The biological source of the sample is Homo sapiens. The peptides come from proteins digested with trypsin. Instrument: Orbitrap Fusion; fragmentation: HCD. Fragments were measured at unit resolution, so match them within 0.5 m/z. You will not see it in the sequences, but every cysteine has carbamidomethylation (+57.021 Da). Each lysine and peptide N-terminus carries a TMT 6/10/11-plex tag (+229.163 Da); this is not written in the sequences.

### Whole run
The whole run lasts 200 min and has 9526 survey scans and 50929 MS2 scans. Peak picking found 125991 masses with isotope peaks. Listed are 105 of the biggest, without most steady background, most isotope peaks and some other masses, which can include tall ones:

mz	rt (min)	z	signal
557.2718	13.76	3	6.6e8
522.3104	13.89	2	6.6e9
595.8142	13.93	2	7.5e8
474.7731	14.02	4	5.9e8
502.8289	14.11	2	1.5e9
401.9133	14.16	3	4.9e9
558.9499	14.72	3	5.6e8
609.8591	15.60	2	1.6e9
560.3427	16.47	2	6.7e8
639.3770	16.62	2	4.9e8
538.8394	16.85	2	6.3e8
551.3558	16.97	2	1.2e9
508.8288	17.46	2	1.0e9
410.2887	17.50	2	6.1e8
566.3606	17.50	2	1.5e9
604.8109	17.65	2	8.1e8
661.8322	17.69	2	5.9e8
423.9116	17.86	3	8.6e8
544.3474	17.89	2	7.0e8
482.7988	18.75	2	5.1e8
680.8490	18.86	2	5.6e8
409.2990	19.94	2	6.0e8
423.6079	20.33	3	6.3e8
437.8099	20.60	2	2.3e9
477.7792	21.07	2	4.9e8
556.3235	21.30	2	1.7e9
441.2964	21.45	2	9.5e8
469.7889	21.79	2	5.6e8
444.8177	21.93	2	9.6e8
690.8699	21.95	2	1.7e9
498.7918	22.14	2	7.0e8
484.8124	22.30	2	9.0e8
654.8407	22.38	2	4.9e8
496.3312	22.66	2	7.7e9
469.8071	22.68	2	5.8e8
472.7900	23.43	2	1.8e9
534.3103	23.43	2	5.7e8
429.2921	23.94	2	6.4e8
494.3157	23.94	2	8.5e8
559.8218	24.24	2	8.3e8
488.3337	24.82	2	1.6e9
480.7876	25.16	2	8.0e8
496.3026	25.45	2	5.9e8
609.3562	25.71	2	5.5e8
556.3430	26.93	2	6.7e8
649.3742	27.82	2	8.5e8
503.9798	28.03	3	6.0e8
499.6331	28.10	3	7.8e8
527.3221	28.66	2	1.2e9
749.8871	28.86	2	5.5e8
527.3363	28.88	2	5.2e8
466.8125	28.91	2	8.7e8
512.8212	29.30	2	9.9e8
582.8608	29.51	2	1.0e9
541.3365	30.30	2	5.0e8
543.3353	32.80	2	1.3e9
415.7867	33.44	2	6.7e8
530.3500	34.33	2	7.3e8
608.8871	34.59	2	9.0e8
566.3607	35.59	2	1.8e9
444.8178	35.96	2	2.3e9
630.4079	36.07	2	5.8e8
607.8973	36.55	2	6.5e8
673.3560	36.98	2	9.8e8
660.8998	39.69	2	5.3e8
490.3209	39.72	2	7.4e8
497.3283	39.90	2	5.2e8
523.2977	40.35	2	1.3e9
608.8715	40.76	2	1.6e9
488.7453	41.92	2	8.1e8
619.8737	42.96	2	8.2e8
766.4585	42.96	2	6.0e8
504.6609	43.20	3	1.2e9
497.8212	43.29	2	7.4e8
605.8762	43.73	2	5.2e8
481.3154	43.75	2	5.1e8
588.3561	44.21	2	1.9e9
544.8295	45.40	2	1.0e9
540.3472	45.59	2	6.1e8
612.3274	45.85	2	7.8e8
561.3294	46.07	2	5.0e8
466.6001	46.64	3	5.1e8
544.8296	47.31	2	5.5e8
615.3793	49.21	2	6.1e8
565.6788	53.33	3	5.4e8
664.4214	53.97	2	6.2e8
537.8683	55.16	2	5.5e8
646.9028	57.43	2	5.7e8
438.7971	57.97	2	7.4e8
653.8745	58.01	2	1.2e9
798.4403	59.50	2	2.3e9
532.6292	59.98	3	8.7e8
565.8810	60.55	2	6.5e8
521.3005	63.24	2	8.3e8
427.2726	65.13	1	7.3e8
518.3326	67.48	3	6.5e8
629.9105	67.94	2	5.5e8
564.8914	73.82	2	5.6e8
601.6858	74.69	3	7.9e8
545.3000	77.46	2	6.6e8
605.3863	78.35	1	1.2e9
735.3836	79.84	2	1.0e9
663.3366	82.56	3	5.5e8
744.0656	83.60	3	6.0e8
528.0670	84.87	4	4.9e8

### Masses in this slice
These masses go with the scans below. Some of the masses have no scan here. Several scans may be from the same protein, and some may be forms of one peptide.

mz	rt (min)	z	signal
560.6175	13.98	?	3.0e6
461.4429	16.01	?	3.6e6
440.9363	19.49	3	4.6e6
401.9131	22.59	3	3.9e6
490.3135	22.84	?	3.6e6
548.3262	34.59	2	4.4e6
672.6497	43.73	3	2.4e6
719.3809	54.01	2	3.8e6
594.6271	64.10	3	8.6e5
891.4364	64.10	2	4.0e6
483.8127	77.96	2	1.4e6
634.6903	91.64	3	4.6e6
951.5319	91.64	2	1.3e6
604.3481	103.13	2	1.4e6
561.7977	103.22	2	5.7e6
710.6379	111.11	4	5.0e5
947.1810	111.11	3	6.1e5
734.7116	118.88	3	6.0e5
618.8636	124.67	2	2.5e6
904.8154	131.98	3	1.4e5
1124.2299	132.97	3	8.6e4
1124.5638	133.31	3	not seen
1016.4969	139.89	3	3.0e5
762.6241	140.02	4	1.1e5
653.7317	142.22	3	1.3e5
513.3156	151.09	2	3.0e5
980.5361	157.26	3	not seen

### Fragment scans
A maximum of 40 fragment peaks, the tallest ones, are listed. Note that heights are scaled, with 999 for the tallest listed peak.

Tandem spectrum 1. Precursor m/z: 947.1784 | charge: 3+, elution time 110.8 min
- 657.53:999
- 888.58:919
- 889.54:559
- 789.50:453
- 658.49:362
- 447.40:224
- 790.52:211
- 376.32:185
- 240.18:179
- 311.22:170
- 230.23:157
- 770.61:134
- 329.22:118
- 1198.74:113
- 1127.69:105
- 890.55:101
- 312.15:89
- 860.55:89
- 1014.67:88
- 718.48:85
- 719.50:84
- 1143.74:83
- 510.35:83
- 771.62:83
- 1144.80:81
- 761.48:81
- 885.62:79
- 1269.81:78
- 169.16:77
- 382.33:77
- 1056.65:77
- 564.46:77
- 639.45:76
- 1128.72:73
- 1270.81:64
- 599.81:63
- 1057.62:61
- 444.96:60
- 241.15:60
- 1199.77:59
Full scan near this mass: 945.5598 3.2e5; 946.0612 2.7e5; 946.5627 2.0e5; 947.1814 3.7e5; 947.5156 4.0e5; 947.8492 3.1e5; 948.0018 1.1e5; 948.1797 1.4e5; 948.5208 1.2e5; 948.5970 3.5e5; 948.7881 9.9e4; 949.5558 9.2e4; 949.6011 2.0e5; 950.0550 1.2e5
Peptide: GGVMSGAVPAAAAQEAVEEDIPIAK (confidence 0.99)
Source protein: Large ribosomal subunit protein bL12m (MRPL12, P52815)
Matched peaks: 329.22 y4++; 376.32 y1; 444.96 b8++; 447.40 y2; 564.46 b11++; 599.81 b12++; 639.45 y4-H2O; 657.53 y4; 658.49 y4 iso1; 718.48 b6; 761.48 a7; 770.61 y5; 771.62 y5 iso1; 789.50 b7; 790.52 b7 iso1; 860.55 a8; 885.62 y6; 888.58 b8; 889.54 b8 iso1; 1014.67 y7; 1056.65 b10; 1057.62 b10 iso1; 1127.69 b11; 1128.72 b11 iso1; 1143.74 y8; 1198.74 b12; 1199.77 b12 iso1; 1269.81 b13; 1270.81 b13 iso1

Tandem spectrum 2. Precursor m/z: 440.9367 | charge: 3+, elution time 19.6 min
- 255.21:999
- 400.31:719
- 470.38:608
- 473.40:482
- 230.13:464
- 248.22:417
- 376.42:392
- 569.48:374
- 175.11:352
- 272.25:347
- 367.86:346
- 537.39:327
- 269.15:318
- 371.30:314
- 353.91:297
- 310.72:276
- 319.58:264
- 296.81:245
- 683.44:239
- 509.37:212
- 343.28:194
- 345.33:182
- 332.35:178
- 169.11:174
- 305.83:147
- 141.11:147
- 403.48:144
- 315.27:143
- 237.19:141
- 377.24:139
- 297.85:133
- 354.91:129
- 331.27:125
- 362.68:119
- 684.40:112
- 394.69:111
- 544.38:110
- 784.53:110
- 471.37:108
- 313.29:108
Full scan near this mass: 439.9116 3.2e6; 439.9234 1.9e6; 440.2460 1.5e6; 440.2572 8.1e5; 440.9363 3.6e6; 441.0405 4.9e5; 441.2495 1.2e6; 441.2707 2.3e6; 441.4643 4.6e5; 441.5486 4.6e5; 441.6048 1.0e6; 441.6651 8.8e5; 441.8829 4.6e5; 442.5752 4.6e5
Peptide: IGHTNVVVPR (confidence 0.99)
Source protein: Activity-dependent neuroprotector homeobox protein (ADNP, Q9H2P0)
Matched peaks: 175.11 y1; 255.21 y2-NH3; 269.15 b3++; 272.25 y2; 315.27 a1; 343.28 b1; 367.86 b5-H2O++; 371.30 y3; 400.31 b2; 470.38 y4; 471.37 y4 iso1; 509.37 a3; 537.39 b3; 569.48 y5; 683.44 y6; 684.40 y6 iso1; 784.53 y7

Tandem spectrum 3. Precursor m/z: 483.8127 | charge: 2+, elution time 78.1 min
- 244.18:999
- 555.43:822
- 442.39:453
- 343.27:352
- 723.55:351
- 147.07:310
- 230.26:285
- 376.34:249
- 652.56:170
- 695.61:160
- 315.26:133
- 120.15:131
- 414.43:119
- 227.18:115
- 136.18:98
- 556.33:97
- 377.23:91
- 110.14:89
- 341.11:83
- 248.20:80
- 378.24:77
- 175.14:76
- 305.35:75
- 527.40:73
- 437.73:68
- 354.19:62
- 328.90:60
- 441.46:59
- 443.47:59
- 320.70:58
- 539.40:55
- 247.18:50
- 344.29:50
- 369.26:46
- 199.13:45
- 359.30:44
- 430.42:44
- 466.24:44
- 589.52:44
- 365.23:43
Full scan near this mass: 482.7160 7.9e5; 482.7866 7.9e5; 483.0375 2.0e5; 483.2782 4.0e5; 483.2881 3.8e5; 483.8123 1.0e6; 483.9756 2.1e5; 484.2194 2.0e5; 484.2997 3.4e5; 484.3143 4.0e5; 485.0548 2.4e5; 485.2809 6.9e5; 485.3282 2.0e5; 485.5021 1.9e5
Peptide: LVLPAPQ (confidence 0.99)
Source protein: Cell division cycle 5-like protein (CDC5L, Q99459)
Matched peaks: 147.07 y1; 227.18 y2-NH3; 244.18 y2; 315.26 y3 or a1; 343.27 b1; 414.43 a2; 442.39 b2; 443.47 b2 iso1; 527.40 a3; 555.43 b3; 556.33 b3 iso1; 652.56 b4; 723.55 b5

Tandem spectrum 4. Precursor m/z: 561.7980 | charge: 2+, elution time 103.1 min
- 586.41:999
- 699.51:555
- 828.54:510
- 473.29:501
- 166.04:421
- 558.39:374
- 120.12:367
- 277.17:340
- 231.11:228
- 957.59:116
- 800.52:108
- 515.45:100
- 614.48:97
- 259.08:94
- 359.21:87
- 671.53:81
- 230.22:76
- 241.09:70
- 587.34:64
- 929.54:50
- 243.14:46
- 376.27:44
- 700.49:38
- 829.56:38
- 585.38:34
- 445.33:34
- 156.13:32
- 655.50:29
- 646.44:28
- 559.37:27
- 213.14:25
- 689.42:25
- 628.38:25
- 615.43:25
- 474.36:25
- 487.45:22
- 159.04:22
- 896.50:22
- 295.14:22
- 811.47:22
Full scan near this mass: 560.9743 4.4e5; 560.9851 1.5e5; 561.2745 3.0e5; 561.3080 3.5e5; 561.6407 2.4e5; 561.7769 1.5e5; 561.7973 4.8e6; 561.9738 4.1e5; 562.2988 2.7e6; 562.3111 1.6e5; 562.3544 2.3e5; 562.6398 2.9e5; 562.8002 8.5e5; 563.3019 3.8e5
Peptide: ENILEEF (confidence 0.99)
Source protein: Heterogeneous nuclear ribonucleoprotein R (HNRNPR, O43390)
Matched peaks: 120.12 F immonium; 166.04 y1; 277.17 y2-H2O; 295.14 y2; 359.21 b1; 445.33 a2; 473.29 b2; 474.36 b2 iso1; 558.39 a3; 586.41 b3; 587.34 b3 iso1; 671.53 a4; 699.51 b4; 700.49 b4 iso1; 800.52 a5; 811.47 b5-NH3; 828.54 b5; 829.56 b5 iso1; 929.54 a6; 957.59 b6

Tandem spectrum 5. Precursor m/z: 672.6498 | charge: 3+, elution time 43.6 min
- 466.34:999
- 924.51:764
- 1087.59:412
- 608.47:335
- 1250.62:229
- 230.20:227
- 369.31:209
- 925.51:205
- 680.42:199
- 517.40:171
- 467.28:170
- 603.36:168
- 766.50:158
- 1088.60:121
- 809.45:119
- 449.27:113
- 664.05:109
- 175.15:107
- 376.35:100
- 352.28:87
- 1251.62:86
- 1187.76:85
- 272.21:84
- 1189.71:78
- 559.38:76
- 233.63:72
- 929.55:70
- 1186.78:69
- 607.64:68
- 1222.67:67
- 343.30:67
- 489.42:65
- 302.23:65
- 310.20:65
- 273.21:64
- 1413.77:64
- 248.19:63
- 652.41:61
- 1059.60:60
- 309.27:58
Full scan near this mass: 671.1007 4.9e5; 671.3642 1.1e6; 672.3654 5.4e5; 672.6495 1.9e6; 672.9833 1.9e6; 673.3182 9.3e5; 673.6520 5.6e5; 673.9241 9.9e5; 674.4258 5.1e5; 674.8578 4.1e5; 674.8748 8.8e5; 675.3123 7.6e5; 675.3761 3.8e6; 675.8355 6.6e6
Peptide: S(+27.99)TAYEDYYYHPPPR (confidence 0.60); else ST(+27.99)AYEDYYYHPPPR (confidence 0.30)
Same sequence; the site is what is uncertain.
Source protein: Heterogeneous nuclear ribonucleoprotein R (HNRNPR, O43390)
Matched peaks (first sequence): 175.15 y1; 233.63 y4++; 272.21 y2; 302.23 y5++; 352.28 y3-NH3; 369.31 y3; 449.27 y4-NH3; 466.34 y4; 467.28 y4 iso1; 489.42 a3; 517.40 b3; 603.36 y5; 652.41 a4; 680.42 b4; 766.50 y6; 809.45 b5; 924.51 b6; 925.51 b6 iso1; 929.55 y7; 1059.60 a7; 1087.59 b7; 1088.60 b7 iso1; 1189.71 y9-H2O; 1222.67 a8; 1250.62 b8; 1251.62 b8 iso1; 1413.77 b9

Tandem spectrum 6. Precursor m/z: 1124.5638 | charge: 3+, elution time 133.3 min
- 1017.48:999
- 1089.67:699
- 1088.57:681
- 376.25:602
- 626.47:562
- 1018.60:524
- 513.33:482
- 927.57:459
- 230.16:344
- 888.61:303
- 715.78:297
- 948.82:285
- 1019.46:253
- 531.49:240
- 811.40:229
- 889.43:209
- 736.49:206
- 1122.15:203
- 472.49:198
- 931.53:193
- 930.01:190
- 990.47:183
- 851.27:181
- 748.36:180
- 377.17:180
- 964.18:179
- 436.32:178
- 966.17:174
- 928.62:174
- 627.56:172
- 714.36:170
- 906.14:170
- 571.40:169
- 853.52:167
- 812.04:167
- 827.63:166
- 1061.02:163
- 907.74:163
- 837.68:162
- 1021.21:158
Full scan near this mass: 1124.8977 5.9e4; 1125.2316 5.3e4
Peptide: IEVSTEEAPEEENDFFNSFTTVLHK isolated at M+1 (confidence 0.90)
Source protein: PHD finger protein 3 (PHF3, Q92576)
Matched peaks: 376.25 y1; 377.17 y1 iso1; 513.33 y2; 571.40 b3; 626.47 y3; 627.56 y3 iso1; 888.61 b6; 889.43 b6 iso1; 927.57 y6; 928.62 y6 iso1; 966.17 b15-H2O++; 1017.48 b7; 1018.60 b7 iso1; 1088.57 b8

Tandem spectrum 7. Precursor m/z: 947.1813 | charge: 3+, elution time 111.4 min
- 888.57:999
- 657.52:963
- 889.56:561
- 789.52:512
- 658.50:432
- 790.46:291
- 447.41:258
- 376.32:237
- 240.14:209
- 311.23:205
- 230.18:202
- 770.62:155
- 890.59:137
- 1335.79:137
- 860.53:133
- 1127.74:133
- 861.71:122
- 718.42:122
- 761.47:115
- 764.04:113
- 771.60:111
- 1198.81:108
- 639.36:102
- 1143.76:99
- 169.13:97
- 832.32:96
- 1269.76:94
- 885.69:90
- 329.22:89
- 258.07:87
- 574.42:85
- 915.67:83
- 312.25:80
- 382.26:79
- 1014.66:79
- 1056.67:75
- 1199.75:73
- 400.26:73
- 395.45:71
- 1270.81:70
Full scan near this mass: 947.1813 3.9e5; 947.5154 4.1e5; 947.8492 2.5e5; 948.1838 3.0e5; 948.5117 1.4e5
The same precursor as scan 1. The peaks in common include that scan's y1, y2, y4, y4++, y5, y6, y7 and y8.
Peptide: GGVMSGAVPAAAAQEAVEEDIPIAK (confidence 0.99)
Source protein: Large ribosomal subunit protein bL12m (MRPL12, P52815)
Matched peaks: 329.22 y4++; 376.32 y1; 395.45 b7++; 447.41 y2; 574.42 b4; 657.52 y4; 658.50 y4 iso1; 718.42 b6; 761.47 a7; 764.04 b15++; 770.62 y5; 789.52 b7; 790.46 b7 iso1; 860.53 a8; 885.69 y6; 888.57 b8; 889.56 b8 iso1; 1014.66 y7; 1056.67 b10; 1127.74 b11; 1143.76 y8; 1198.81 b12; 1269.76 b13; 1270.81 b13 iso1

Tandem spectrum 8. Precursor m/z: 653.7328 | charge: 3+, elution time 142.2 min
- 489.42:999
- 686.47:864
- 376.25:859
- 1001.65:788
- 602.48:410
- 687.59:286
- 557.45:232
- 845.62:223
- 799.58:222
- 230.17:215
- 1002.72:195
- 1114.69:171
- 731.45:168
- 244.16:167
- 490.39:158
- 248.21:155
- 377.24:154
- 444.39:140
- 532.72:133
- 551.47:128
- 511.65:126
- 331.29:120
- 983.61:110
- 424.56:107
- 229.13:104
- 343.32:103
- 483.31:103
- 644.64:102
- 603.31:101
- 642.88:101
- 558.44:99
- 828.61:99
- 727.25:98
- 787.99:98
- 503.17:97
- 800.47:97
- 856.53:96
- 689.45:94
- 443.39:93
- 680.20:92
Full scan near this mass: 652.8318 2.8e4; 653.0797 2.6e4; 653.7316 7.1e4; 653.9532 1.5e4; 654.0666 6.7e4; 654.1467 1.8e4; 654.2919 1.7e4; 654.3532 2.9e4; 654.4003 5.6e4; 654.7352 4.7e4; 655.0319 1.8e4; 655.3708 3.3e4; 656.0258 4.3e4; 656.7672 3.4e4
Peptide: TLLEISDLNELLK (confidence 0.99)
Source protein: Large ribosomal subunit protein bL12m (MRPL12, P52815)
Matched peaks: 331.29 b1; 376.25 y1; 377.24 y1 iso1; 444.39 b2; 489.42 y2; 490.39 y2 iso1; 557.45 b3; 558.44 b3 iso1; 602.48 y3; 603.31 y3 iso1; 686.47 b4; 687.59 b4 iso1; 731.45 y4; 799.58 b5; 800.47 b5 iso1; 845.62 y5; 983.61 b7-H2O; 1001.65 b7; 1002.72 b7 iso1; 1114.69 b8

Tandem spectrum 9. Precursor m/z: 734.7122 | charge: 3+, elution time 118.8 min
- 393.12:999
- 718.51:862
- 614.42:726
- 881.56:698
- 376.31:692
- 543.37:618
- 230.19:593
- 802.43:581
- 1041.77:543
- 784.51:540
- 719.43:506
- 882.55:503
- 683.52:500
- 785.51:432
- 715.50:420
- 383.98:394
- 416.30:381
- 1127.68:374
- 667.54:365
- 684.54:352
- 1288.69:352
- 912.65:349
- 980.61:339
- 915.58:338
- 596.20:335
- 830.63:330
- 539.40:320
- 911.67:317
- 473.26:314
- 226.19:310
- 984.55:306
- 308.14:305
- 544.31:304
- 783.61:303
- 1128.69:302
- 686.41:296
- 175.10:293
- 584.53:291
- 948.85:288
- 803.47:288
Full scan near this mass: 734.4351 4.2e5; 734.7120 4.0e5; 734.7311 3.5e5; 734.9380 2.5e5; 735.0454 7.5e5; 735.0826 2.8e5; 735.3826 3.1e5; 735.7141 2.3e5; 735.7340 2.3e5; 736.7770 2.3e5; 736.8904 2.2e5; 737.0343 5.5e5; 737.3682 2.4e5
Peptide: GGAAGATSLCFVYPLDFAR (confidence 0.99)
Source protein: ADP/ATP translocase 3 (SLC25A6, P12236) (or a close relative)
Matched peaks: 175.10 y1; 543.37 b5; 614.42 b6; 715.50 b7; 718.51 y6; 719.43 y6 iso1; 784.51 b8-H2O; 802.43 b8; 803.47 b8 iso1; 830.63 y14++; 881.56 y7; 882.55 y7 iso1; 915.58 b9; 980.61 y8; 1127.68 y9; 1128.69 y9 iso1

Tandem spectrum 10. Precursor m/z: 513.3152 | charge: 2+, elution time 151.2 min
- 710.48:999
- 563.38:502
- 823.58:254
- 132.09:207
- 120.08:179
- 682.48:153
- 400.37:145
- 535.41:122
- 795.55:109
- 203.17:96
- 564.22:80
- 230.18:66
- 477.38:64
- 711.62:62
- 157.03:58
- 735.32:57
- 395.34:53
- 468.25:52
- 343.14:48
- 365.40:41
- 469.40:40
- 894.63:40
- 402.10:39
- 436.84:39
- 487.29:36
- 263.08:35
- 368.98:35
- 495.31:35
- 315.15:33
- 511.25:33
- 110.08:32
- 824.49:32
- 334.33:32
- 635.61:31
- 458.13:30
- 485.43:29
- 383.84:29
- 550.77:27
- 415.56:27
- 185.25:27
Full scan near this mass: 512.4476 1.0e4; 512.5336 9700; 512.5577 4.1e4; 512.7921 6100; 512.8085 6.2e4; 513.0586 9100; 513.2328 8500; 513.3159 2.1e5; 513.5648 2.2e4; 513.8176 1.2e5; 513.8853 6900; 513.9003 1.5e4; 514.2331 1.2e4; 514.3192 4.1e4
Peptide: LGYFLAL (confidence 0.99)
Source protein: 3-hydroxyisobutyryl-CoA hydrolase, mitochondrial (HIBCH, Q6NVY1) (or a close relative)
Matched peaks: 120.08 F immonium; 132.09 y1; 185.25 y2-H2O; 203.17 y2; 400.37 b2; 535.41 a3; 563.38 b3; 564.22 b3 iso1; 682.48 a4; 710.48 b4; 711.62 b4 iso1; 795.55 a5; 823.58 b5; 824.49 b5 iso1; 894.63 b6

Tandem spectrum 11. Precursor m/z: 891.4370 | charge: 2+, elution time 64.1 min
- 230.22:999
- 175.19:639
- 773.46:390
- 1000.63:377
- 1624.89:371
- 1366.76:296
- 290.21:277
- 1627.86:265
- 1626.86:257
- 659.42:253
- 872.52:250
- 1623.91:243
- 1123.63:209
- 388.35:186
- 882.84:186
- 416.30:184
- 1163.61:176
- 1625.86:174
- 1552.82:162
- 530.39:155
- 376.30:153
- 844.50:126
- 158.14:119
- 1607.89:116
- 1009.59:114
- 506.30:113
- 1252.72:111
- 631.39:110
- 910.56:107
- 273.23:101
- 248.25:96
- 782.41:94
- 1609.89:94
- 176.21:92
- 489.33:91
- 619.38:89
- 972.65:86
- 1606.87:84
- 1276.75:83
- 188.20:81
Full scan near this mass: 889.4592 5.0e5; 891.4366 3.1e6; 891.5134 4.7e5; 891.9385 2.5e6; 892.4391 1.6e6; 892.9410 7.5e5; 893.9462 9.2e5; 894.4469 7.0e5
Peptide: WNENVQYLSEDR (confidence 0.99)
Source protein: Origin recognition complex subunit 4 (ORC4, O43929)
Matched peaks: 158.14 y1-NH3; 175.19 y1; 273.23 y2-NH3; 290.21 y2; 388.35 a1; 416.30 b1; 489.33 y4-NH3; 506.30 y4; 530.39 b2; 619.38 y5; 631.39 a3; 659.42 b3; 773.46 b4; 782.41 y6; 844.50 a5; 872.52 b5; 882.84 precursor-H2O++; 910.56 y7; 1000.63 b6; 1009.59 y8; 1123.63 y9; 1163.61 b7; 1252.72 y10; 1276.75 b8; 1366.76 y11; 1607.89 b11

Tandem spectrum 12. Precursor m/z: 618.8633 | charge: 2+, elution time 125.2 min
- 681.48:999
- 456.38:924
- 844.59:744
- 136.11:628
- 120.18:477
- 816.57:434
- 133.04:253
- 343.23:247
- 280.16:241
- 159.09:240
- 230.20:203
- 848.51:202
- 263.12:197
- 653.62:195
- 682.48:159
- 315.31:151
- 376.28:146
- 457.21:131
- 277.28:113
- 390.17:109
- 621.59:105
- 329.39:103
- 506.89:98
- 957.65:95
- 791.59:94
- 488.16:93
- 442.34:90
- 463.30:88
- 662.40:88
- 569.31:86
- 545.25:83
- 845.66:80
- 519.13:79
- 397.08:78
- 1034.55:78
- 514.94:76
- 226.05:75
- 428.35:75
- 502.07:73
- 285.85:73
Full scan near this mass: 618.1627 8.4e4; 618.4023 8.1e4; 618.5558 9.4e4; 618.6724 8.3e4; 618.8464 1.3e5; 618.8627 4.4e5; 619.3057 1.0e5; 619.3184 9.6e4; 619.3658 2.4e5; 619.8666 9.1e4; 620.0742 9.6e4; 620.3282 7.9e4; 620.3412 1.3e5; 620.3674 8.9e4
Peptide: ILPQYIFN (confidence 0.99)
Source protein: Eukaryotic translation initiation factor 5B (EIF5B, O60841)
Matched peaks: 120.18 F immonium; 133.04 y1; 136.11 Y immonium; 263.12 y2-NH3; 280.16 y2; 315.31 a1; 343.23 b1; 376.28 y3-NH3; 428.35 a2; 456.38 b2; 457.21 b2 iso1; 681.48 b4; 682.48 b4 iso1; 816.57 a5; 844.59 b5; 845.66 b5 iso1; 957.65 b6

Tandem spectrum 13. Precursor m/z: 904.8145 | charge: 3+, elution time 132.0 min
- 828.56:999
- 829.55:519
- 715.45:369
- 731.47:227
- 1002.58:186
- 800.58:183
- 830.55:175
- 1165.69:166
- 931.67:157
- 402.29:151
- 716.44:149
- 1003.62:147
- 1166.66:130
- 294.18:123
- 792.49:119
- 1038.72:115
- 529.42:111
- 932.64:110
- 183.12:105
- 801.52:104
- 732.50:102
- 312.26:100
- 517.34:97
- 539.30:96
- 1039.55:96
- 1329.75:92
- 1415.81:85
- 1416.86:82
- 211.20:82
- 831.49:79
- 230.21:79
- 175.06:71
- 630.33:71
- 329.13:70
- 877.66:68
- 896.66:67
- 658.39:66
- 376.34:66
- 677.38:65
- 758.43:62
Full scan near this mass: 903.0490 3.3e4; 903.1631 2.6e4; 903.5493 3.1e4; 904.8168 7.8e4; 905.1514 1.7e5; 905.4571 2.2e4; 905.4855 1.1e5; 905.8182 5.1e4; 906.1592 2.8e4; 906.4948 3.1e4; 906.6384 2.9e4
Peptide: ALDEGIPITSASYYATVTLDQVR (confidence 0.99)
Source protein: Queuosine 5'-phosphate N-glycosylase/hydrolase (QNG1, Q5T6V5)
Matched peaks: 175.06 y1; 402.29 y3; 517.34 y4; 529.42 b3; 630.33 y5; 658.39 b4; 715.45 b5; 716.44 b5 iso1; 731.47 y6; 732.50 y6 iso1; 800.58 a6; 828.56 b6; 829.55 b6 iso1; 830.55 y7; 831.49 y7 iso1; 931.67 y8; 932.64 y8 iso1; 1002.58 y9; 1003.62 y9 iso1; 1038.72 b8; 1039.55 b8 iso1; 1165.69 y10; 1166.66 y10 iso1; 1415.81 y12; 1416.86 y12 iso1

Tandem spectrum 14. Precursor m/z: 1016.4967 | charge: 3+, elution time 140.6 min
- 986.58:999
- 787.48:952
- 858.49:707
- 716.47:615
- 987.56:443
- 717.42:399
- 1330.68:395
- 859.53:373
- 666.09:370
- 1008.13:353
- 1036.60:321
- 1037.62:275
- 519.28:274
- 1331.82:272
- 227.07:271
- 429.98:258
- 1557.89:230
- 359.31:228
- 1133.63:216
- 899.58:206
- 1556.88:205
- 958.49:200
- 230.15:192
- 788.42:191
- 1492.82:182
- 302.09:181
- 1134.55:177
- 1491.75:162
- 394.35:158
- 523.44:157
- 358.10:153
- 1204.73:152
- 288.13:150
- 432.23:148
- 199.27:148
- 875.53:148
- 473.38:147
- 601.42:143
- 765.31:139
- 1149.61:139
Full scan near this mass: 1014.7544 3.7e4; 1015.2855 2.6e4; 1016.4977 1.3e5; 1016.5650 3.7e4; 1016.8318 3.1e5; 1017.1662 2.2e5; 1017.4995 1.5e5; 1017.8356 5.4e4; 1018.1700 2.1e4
Peptide: EIEDAAQFATADPEPPLEELGYHIY (confidence 0.99)
Source protein: Pyruvate dehydrogenase E1 component subunit alpha, somatic form, mitochondrial (PDHA1, P08559)
Matched peaks: 359.31 b1; 394.35 b5++; 429.98 b6++; 432.23 y3; 601.42 b3; 666.09 y11++; 716.47 b4; 787.48 b5; 788.42 b5 iso1; 858.49 b6; 986.58 b7; 987.56 b7 iso1; 1133.63 b8; 1134.55 b8 iso1; 1204.73 b9; 1330.68 y11; 1331.82 y11 iso1; 1491.75 b12; 1492.82 b12 iso1; 1556.88 y13; 1557.89 y13 iso1

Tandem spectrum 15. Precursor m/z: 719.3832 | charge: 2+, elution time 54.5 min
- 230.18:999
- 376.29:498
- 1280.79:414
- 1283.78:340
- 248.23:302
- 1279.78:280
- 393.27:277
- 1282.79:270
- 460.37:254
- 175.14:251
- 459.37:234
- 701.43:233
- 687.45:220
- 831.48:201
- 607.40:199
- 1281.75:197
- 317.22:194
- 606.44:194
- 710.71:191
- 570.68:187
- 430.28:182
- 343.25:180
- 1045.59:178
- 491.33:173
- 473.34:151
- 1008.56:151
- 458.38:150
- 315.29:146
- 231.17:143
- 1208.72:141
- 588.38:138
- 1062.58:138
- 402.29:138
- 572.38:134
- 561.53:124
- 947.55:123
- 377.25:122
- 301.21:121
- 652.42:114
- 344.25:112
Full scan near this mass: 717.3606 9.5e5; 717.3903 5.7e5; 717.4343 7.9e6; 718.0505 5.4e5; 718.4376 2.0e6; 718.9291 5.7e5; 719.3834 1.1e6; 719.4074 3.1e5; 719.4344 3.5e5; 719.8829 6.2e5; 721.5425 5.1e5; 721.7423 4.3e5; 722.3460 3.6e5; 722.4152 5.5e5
Peptide: SLGVDMDDK (confidence 0.95)
Source protein: GTP-binding protein 4 (GTPBP4, Q9BZE4)
Matched peaks: 317.22 b1; 376.29 y1; 377.25 y1 iso1; 402.29 a2; 430.28 b2; 459.37 a3; 473.34 y2-H2O; 491.33 y2; 561.53 y8++; 588.38 y3-H2O; 606.44 y3; 701.43 b5; 710.71 precursor-H2O++; 947.55 b7; 1008.56 y7; 1062.58 b8

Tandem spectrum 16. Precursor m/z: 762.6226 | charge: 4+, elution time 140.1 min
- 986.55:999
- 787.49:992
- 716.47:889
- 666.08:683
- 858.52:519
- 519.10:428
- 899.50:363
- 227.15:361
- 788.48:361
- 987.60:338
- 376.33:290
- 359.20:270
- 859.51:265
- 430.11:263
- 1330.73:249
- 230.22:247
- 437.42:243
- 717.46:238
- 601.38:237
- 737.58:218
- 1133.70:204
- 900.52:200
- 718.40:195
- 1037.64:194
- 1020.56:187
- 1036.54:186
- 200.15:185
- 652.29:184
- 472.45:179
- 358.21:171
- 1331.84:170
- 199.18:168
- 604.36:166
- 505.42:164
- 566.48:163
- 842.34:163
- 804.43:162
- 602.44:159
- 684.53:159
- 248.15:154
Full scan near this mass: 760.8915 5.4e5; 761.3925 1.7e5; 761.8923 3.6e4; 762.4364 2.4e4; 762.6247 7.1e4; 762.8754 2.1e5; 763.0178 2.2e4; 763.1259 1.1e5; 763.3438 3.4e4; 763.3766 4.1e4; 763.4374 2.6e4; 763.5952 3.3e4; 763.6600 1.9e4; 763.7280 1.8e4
Same neutral mass as scan 14, in a different charge state. The peaks in common include scan 14's b3, b4, b5, b6, b7, b8, y11 and y11++.
Peptide: EIEDAAQFATADPEPPLEELGYHIY (confidence 0.90)
Source protein: Pyruvate dehydrogenase E1 component subunit alpha, somatic form, mitochondrial (PDHA1, P08559)
Matched peaks: 359.20 b1; 472.45 b2; 601.38 b3; 652.29 y5; 666.08 y11++; 716.47 b4; 717.46 b4 iso1; 737.58 b12-H2O++; 787.49 b5; 788.48 b5 iso1; 858.52 b6; 986.55 b7; 987.60 b7 iso1; 1133.70 b8; 1330.73 y11; 1331.84 y11 iso1

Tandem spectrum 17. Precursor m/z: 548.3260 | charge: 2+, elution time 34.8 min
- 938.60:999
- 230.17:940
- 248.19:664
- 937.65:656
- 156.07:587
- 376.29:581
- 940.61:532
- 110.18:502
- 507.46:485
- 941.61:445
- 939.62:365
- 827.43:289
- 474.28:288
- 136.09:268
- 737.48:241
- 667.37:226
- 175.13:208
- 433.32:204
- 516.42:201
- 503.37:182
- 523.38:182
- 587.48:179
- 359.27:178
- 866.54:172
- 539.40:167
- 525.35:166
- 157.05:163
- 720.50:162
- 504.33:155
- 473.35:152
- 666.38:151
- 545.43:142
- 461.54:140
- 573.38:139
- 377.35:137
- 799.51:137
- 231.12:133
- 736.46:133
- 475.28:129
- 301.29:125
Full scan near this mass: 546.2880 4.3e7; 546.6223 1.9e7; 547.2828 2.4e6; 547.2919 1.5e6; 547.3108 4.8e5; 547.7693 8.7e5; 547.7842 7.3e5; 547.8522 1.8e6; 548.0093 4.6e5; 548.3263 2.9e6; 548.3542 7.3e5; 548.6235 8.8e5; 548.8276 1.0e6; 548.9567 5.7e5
Peptide: unidentified

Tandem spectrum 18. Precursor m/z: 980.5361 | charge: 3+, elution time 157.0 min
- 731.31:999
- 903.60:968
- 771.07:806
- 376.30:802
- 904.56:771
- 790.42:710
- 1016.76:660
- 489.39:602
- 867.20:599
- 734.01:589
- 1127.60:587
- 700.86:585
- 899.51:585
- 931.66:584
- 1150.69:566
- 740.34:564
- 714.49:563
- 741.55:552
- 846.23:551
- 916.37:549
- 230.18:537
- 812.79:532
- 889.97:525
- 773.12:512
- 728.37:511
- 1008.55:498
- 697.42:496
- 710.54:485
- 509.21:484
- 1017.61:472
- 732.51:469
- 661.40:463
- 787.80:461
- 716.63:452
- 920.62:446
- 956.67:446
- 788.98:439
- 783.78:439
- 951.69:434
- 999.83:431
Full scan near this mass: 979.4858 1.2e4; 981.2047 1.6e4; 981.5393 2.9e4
Peptide: NSVMELIANGTLNILEEENHIK (confidence 0.90)
Source protein: Exportin-5 (XPO5, Q9HAV4)
Matched peaks: 376.30 y1; 489.39 y2; 661.40 b4; 740.34 y4; 790.42 b5; 903.60 b6; 1127.60 y7

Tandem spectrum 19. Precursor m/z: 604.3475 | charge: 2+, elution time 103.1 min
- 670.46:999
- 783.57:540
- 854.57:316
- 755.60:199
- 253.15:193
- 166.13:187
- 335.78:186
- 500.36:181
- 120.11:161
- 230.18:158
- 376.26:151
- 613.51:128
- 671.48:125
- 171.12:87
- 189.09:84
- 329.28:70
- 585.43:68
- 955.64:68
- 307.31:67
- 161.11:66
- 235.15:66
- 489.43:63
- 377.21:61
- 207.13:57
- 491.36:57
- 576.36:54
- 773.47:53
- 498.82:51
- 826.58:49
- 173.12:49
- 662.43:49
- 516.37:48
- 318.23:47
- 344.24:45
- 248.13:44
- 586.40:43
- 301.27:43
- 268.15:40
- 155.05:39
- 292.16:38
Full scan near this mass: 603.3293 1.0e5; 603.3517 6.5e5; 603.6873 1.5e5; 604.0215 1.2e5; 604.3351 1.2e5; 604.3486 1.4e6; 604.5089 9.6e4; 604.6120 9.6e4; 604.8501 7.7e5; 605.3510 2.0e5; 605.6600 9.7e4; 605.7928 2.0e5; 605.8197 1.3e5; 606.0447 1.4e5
Peptide: VGNLGLATSF (confidence 0.99)
Source protein: ATP-dependent RNA helicase DDX3X (DDX3X, O00571) (or a close relative)
Matched peaks: 120.11 F immonium; 166.13 y1; 235.15 y2-H2O; 253.15 y2; 301.27 a1; 329.28 b1; 500.36 b3; 585.43 a4; 613.51 b4; 670.46 b5; 671.48 b5 iso1; 755.60 a6; 783.57 b6; 826.58 a7; 854.57 b7; 955.64 b8

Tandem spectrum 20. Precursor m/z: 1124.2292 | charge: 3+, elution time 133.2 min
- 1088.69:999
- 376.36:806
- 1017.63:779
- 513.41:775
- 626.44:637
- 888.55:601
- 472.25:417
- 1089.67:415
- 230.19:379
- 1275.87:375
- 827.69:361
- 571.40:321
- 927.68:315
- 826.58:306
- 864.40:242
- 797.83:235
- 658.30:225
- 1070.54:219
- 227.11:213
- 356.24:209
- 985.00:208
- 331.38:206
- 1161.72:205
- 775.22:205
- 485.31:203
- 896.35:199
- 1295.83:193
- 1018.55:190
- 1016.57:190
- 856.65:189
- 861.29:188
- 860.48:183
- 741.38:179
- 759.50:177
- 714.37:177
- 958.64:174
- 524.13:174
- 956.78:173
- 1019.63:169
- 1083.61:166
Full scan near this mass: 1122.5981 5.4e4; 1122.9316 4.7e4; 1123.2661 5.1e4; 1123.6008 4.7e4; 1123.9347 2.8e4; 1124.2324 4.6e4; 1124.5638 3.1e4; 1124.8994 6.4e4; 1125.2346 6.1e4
Peptide: IEVSTEEAPEEENDFFNSFTTVLHK (confidence 0.99)
Source protein: PHD finger protein 3 (PHF3, Q92576)
Matched peaks: 376.36 y1; 472.25 b2; 513.41 y2; 571.40 b3; 626.44 y3; 759.50 b5; 826.58 y5; 860.48 a6; 888.55 b6; 927.68 y6; 1017.63 b7; 1018.55 b7 iso1; 1070.54 b8-H2O; 1088.69 b8; 1089.67 b8 iso1; 1161.72 y8; 1275.87 y9

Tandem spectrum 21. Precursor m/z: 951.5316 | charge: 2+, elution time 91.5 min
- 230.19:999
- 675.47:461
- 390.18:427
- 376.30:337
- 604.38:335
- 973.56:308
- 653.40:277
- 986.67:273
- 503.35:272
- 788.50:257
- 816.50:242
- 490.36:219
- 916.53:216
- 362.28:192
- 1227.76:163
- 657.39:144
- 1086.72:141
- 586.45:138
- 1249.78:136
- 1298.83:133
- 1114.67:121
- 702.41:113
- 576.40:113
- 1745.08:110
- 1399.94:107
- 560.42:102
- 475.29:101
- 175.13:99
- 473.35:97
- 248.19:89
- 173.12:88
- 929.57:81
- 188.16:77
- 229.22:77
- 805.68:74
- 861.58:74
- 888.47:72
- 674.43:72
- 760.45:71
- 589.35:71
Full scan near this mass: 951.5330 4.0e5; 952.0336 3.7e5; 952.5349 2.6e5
Peptide: CLTALQGLYYNK (confidence 0.99)
Source protein: Cohesin subunit SA-2 (STAG2, Q8N3U4)
Matched peaks: 362.28 a1; 376.30 y1; 390.18 b1; 473.35 y2-NH3; 475.29 a2; 490.36 y2; 503.35 b2; 576.40 a3; 586.45 b3-H2O; 604.38 b3; 653.40 y3; 657.39 b4-H2O; 675.47 b4; 760.45 a5; 788.50 b5; 816.50 y4; 888.47 a6; 916.53 b6; 929.57 y5; 973.56 b7; 986.67 y6; 1086.72 b8; 1114.67 y7; 1227.76 y8; 1249.78 b9; 1298.83 y9; 1399.94 y10

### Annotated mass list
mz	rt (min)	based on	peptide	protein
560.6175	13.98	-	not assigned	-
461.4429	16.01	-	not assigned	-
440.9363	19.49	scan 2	IGHTNVVVPR	ADNP
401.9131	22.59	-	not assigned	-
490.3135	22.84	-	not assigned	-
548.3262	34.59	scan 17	not assigned	-
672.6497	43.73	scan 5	S(+27.99)TAYEDYYYHPPPR (site uncertain)	HNRNPR
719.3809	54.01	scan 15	SLGVDMDDK	GTPBP4
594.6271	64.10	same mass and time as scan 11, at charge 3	WNENVQYLSEDR	ORC4
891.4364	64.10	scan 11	WNENVQYLSEDR	ORC4
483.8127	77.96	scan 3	LVLPAPQ	CDC5L
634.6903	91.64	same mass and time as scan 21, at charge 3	CLTALQGLYYNK	STAG2
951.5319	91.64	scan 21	CLTALQGLYYNK	STAG2
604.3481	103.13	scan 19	VGNLGLATSF	DDX3X (or a close relative)
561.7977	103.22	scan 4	ENILEEF	HNRNPR
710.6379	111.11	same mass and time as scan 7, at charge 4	GGVMSGAVPAAAAQEAVEEDIPIAK	MRPL12
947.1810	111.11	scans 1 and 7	GGVMSGAVPAAAAQEAVEEDIPIAK	MRPL12
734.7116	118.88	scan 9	GGAAGATSLCFVYPLDFAR	SLC25A6 (or a close relative)
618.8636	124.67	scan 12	ILPQYIFN	EIF5B
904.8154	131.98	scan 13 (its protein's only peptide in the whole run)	ALDEGIPITSASYYATVTLDQVR	QNG1 (rests on one peptide)
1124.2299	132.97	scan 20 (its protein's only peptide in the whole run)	IEVSTEEAPEEENDFFNSFTTVLHK	PHF3 (rests on one peptide)
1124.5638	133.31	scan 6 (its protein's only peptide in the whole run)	IEVSTEEAPEEENDFFNSFTTVLHK isolated at M+1	PHF3 (rests on one peptide)
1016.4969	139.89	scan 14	EIEDAAQFATADPEPPLEELGYHIY	PDHA1
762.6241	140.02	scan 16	EIEDAAQFATADPEPPLEELGYHIY	PDHA1
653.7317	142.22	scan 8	TLLEISDLNELLK	MRPL12
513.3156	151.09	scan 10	LGYFLAL	HIBCH (or a close relative)
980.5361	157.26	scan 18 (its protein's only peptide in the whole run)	NSVMELIANGTLNILEEENHIK	XPO5 (rests on one peptide)

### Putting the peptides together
- Scans 1, 7 and 8: 2 peptides of Large ribosomal subunit protein bL12m (MRPL12, P52815). These scans cover residues 75-87 and 101-125 of its 198 residues.
- Scans 4 and 5: 2 peptides of Heterogeneous nuclear ribonucleoprotein R (HNRNPR, O43390). These scans cover residues 260-266 and 428-441 of its 633 residues.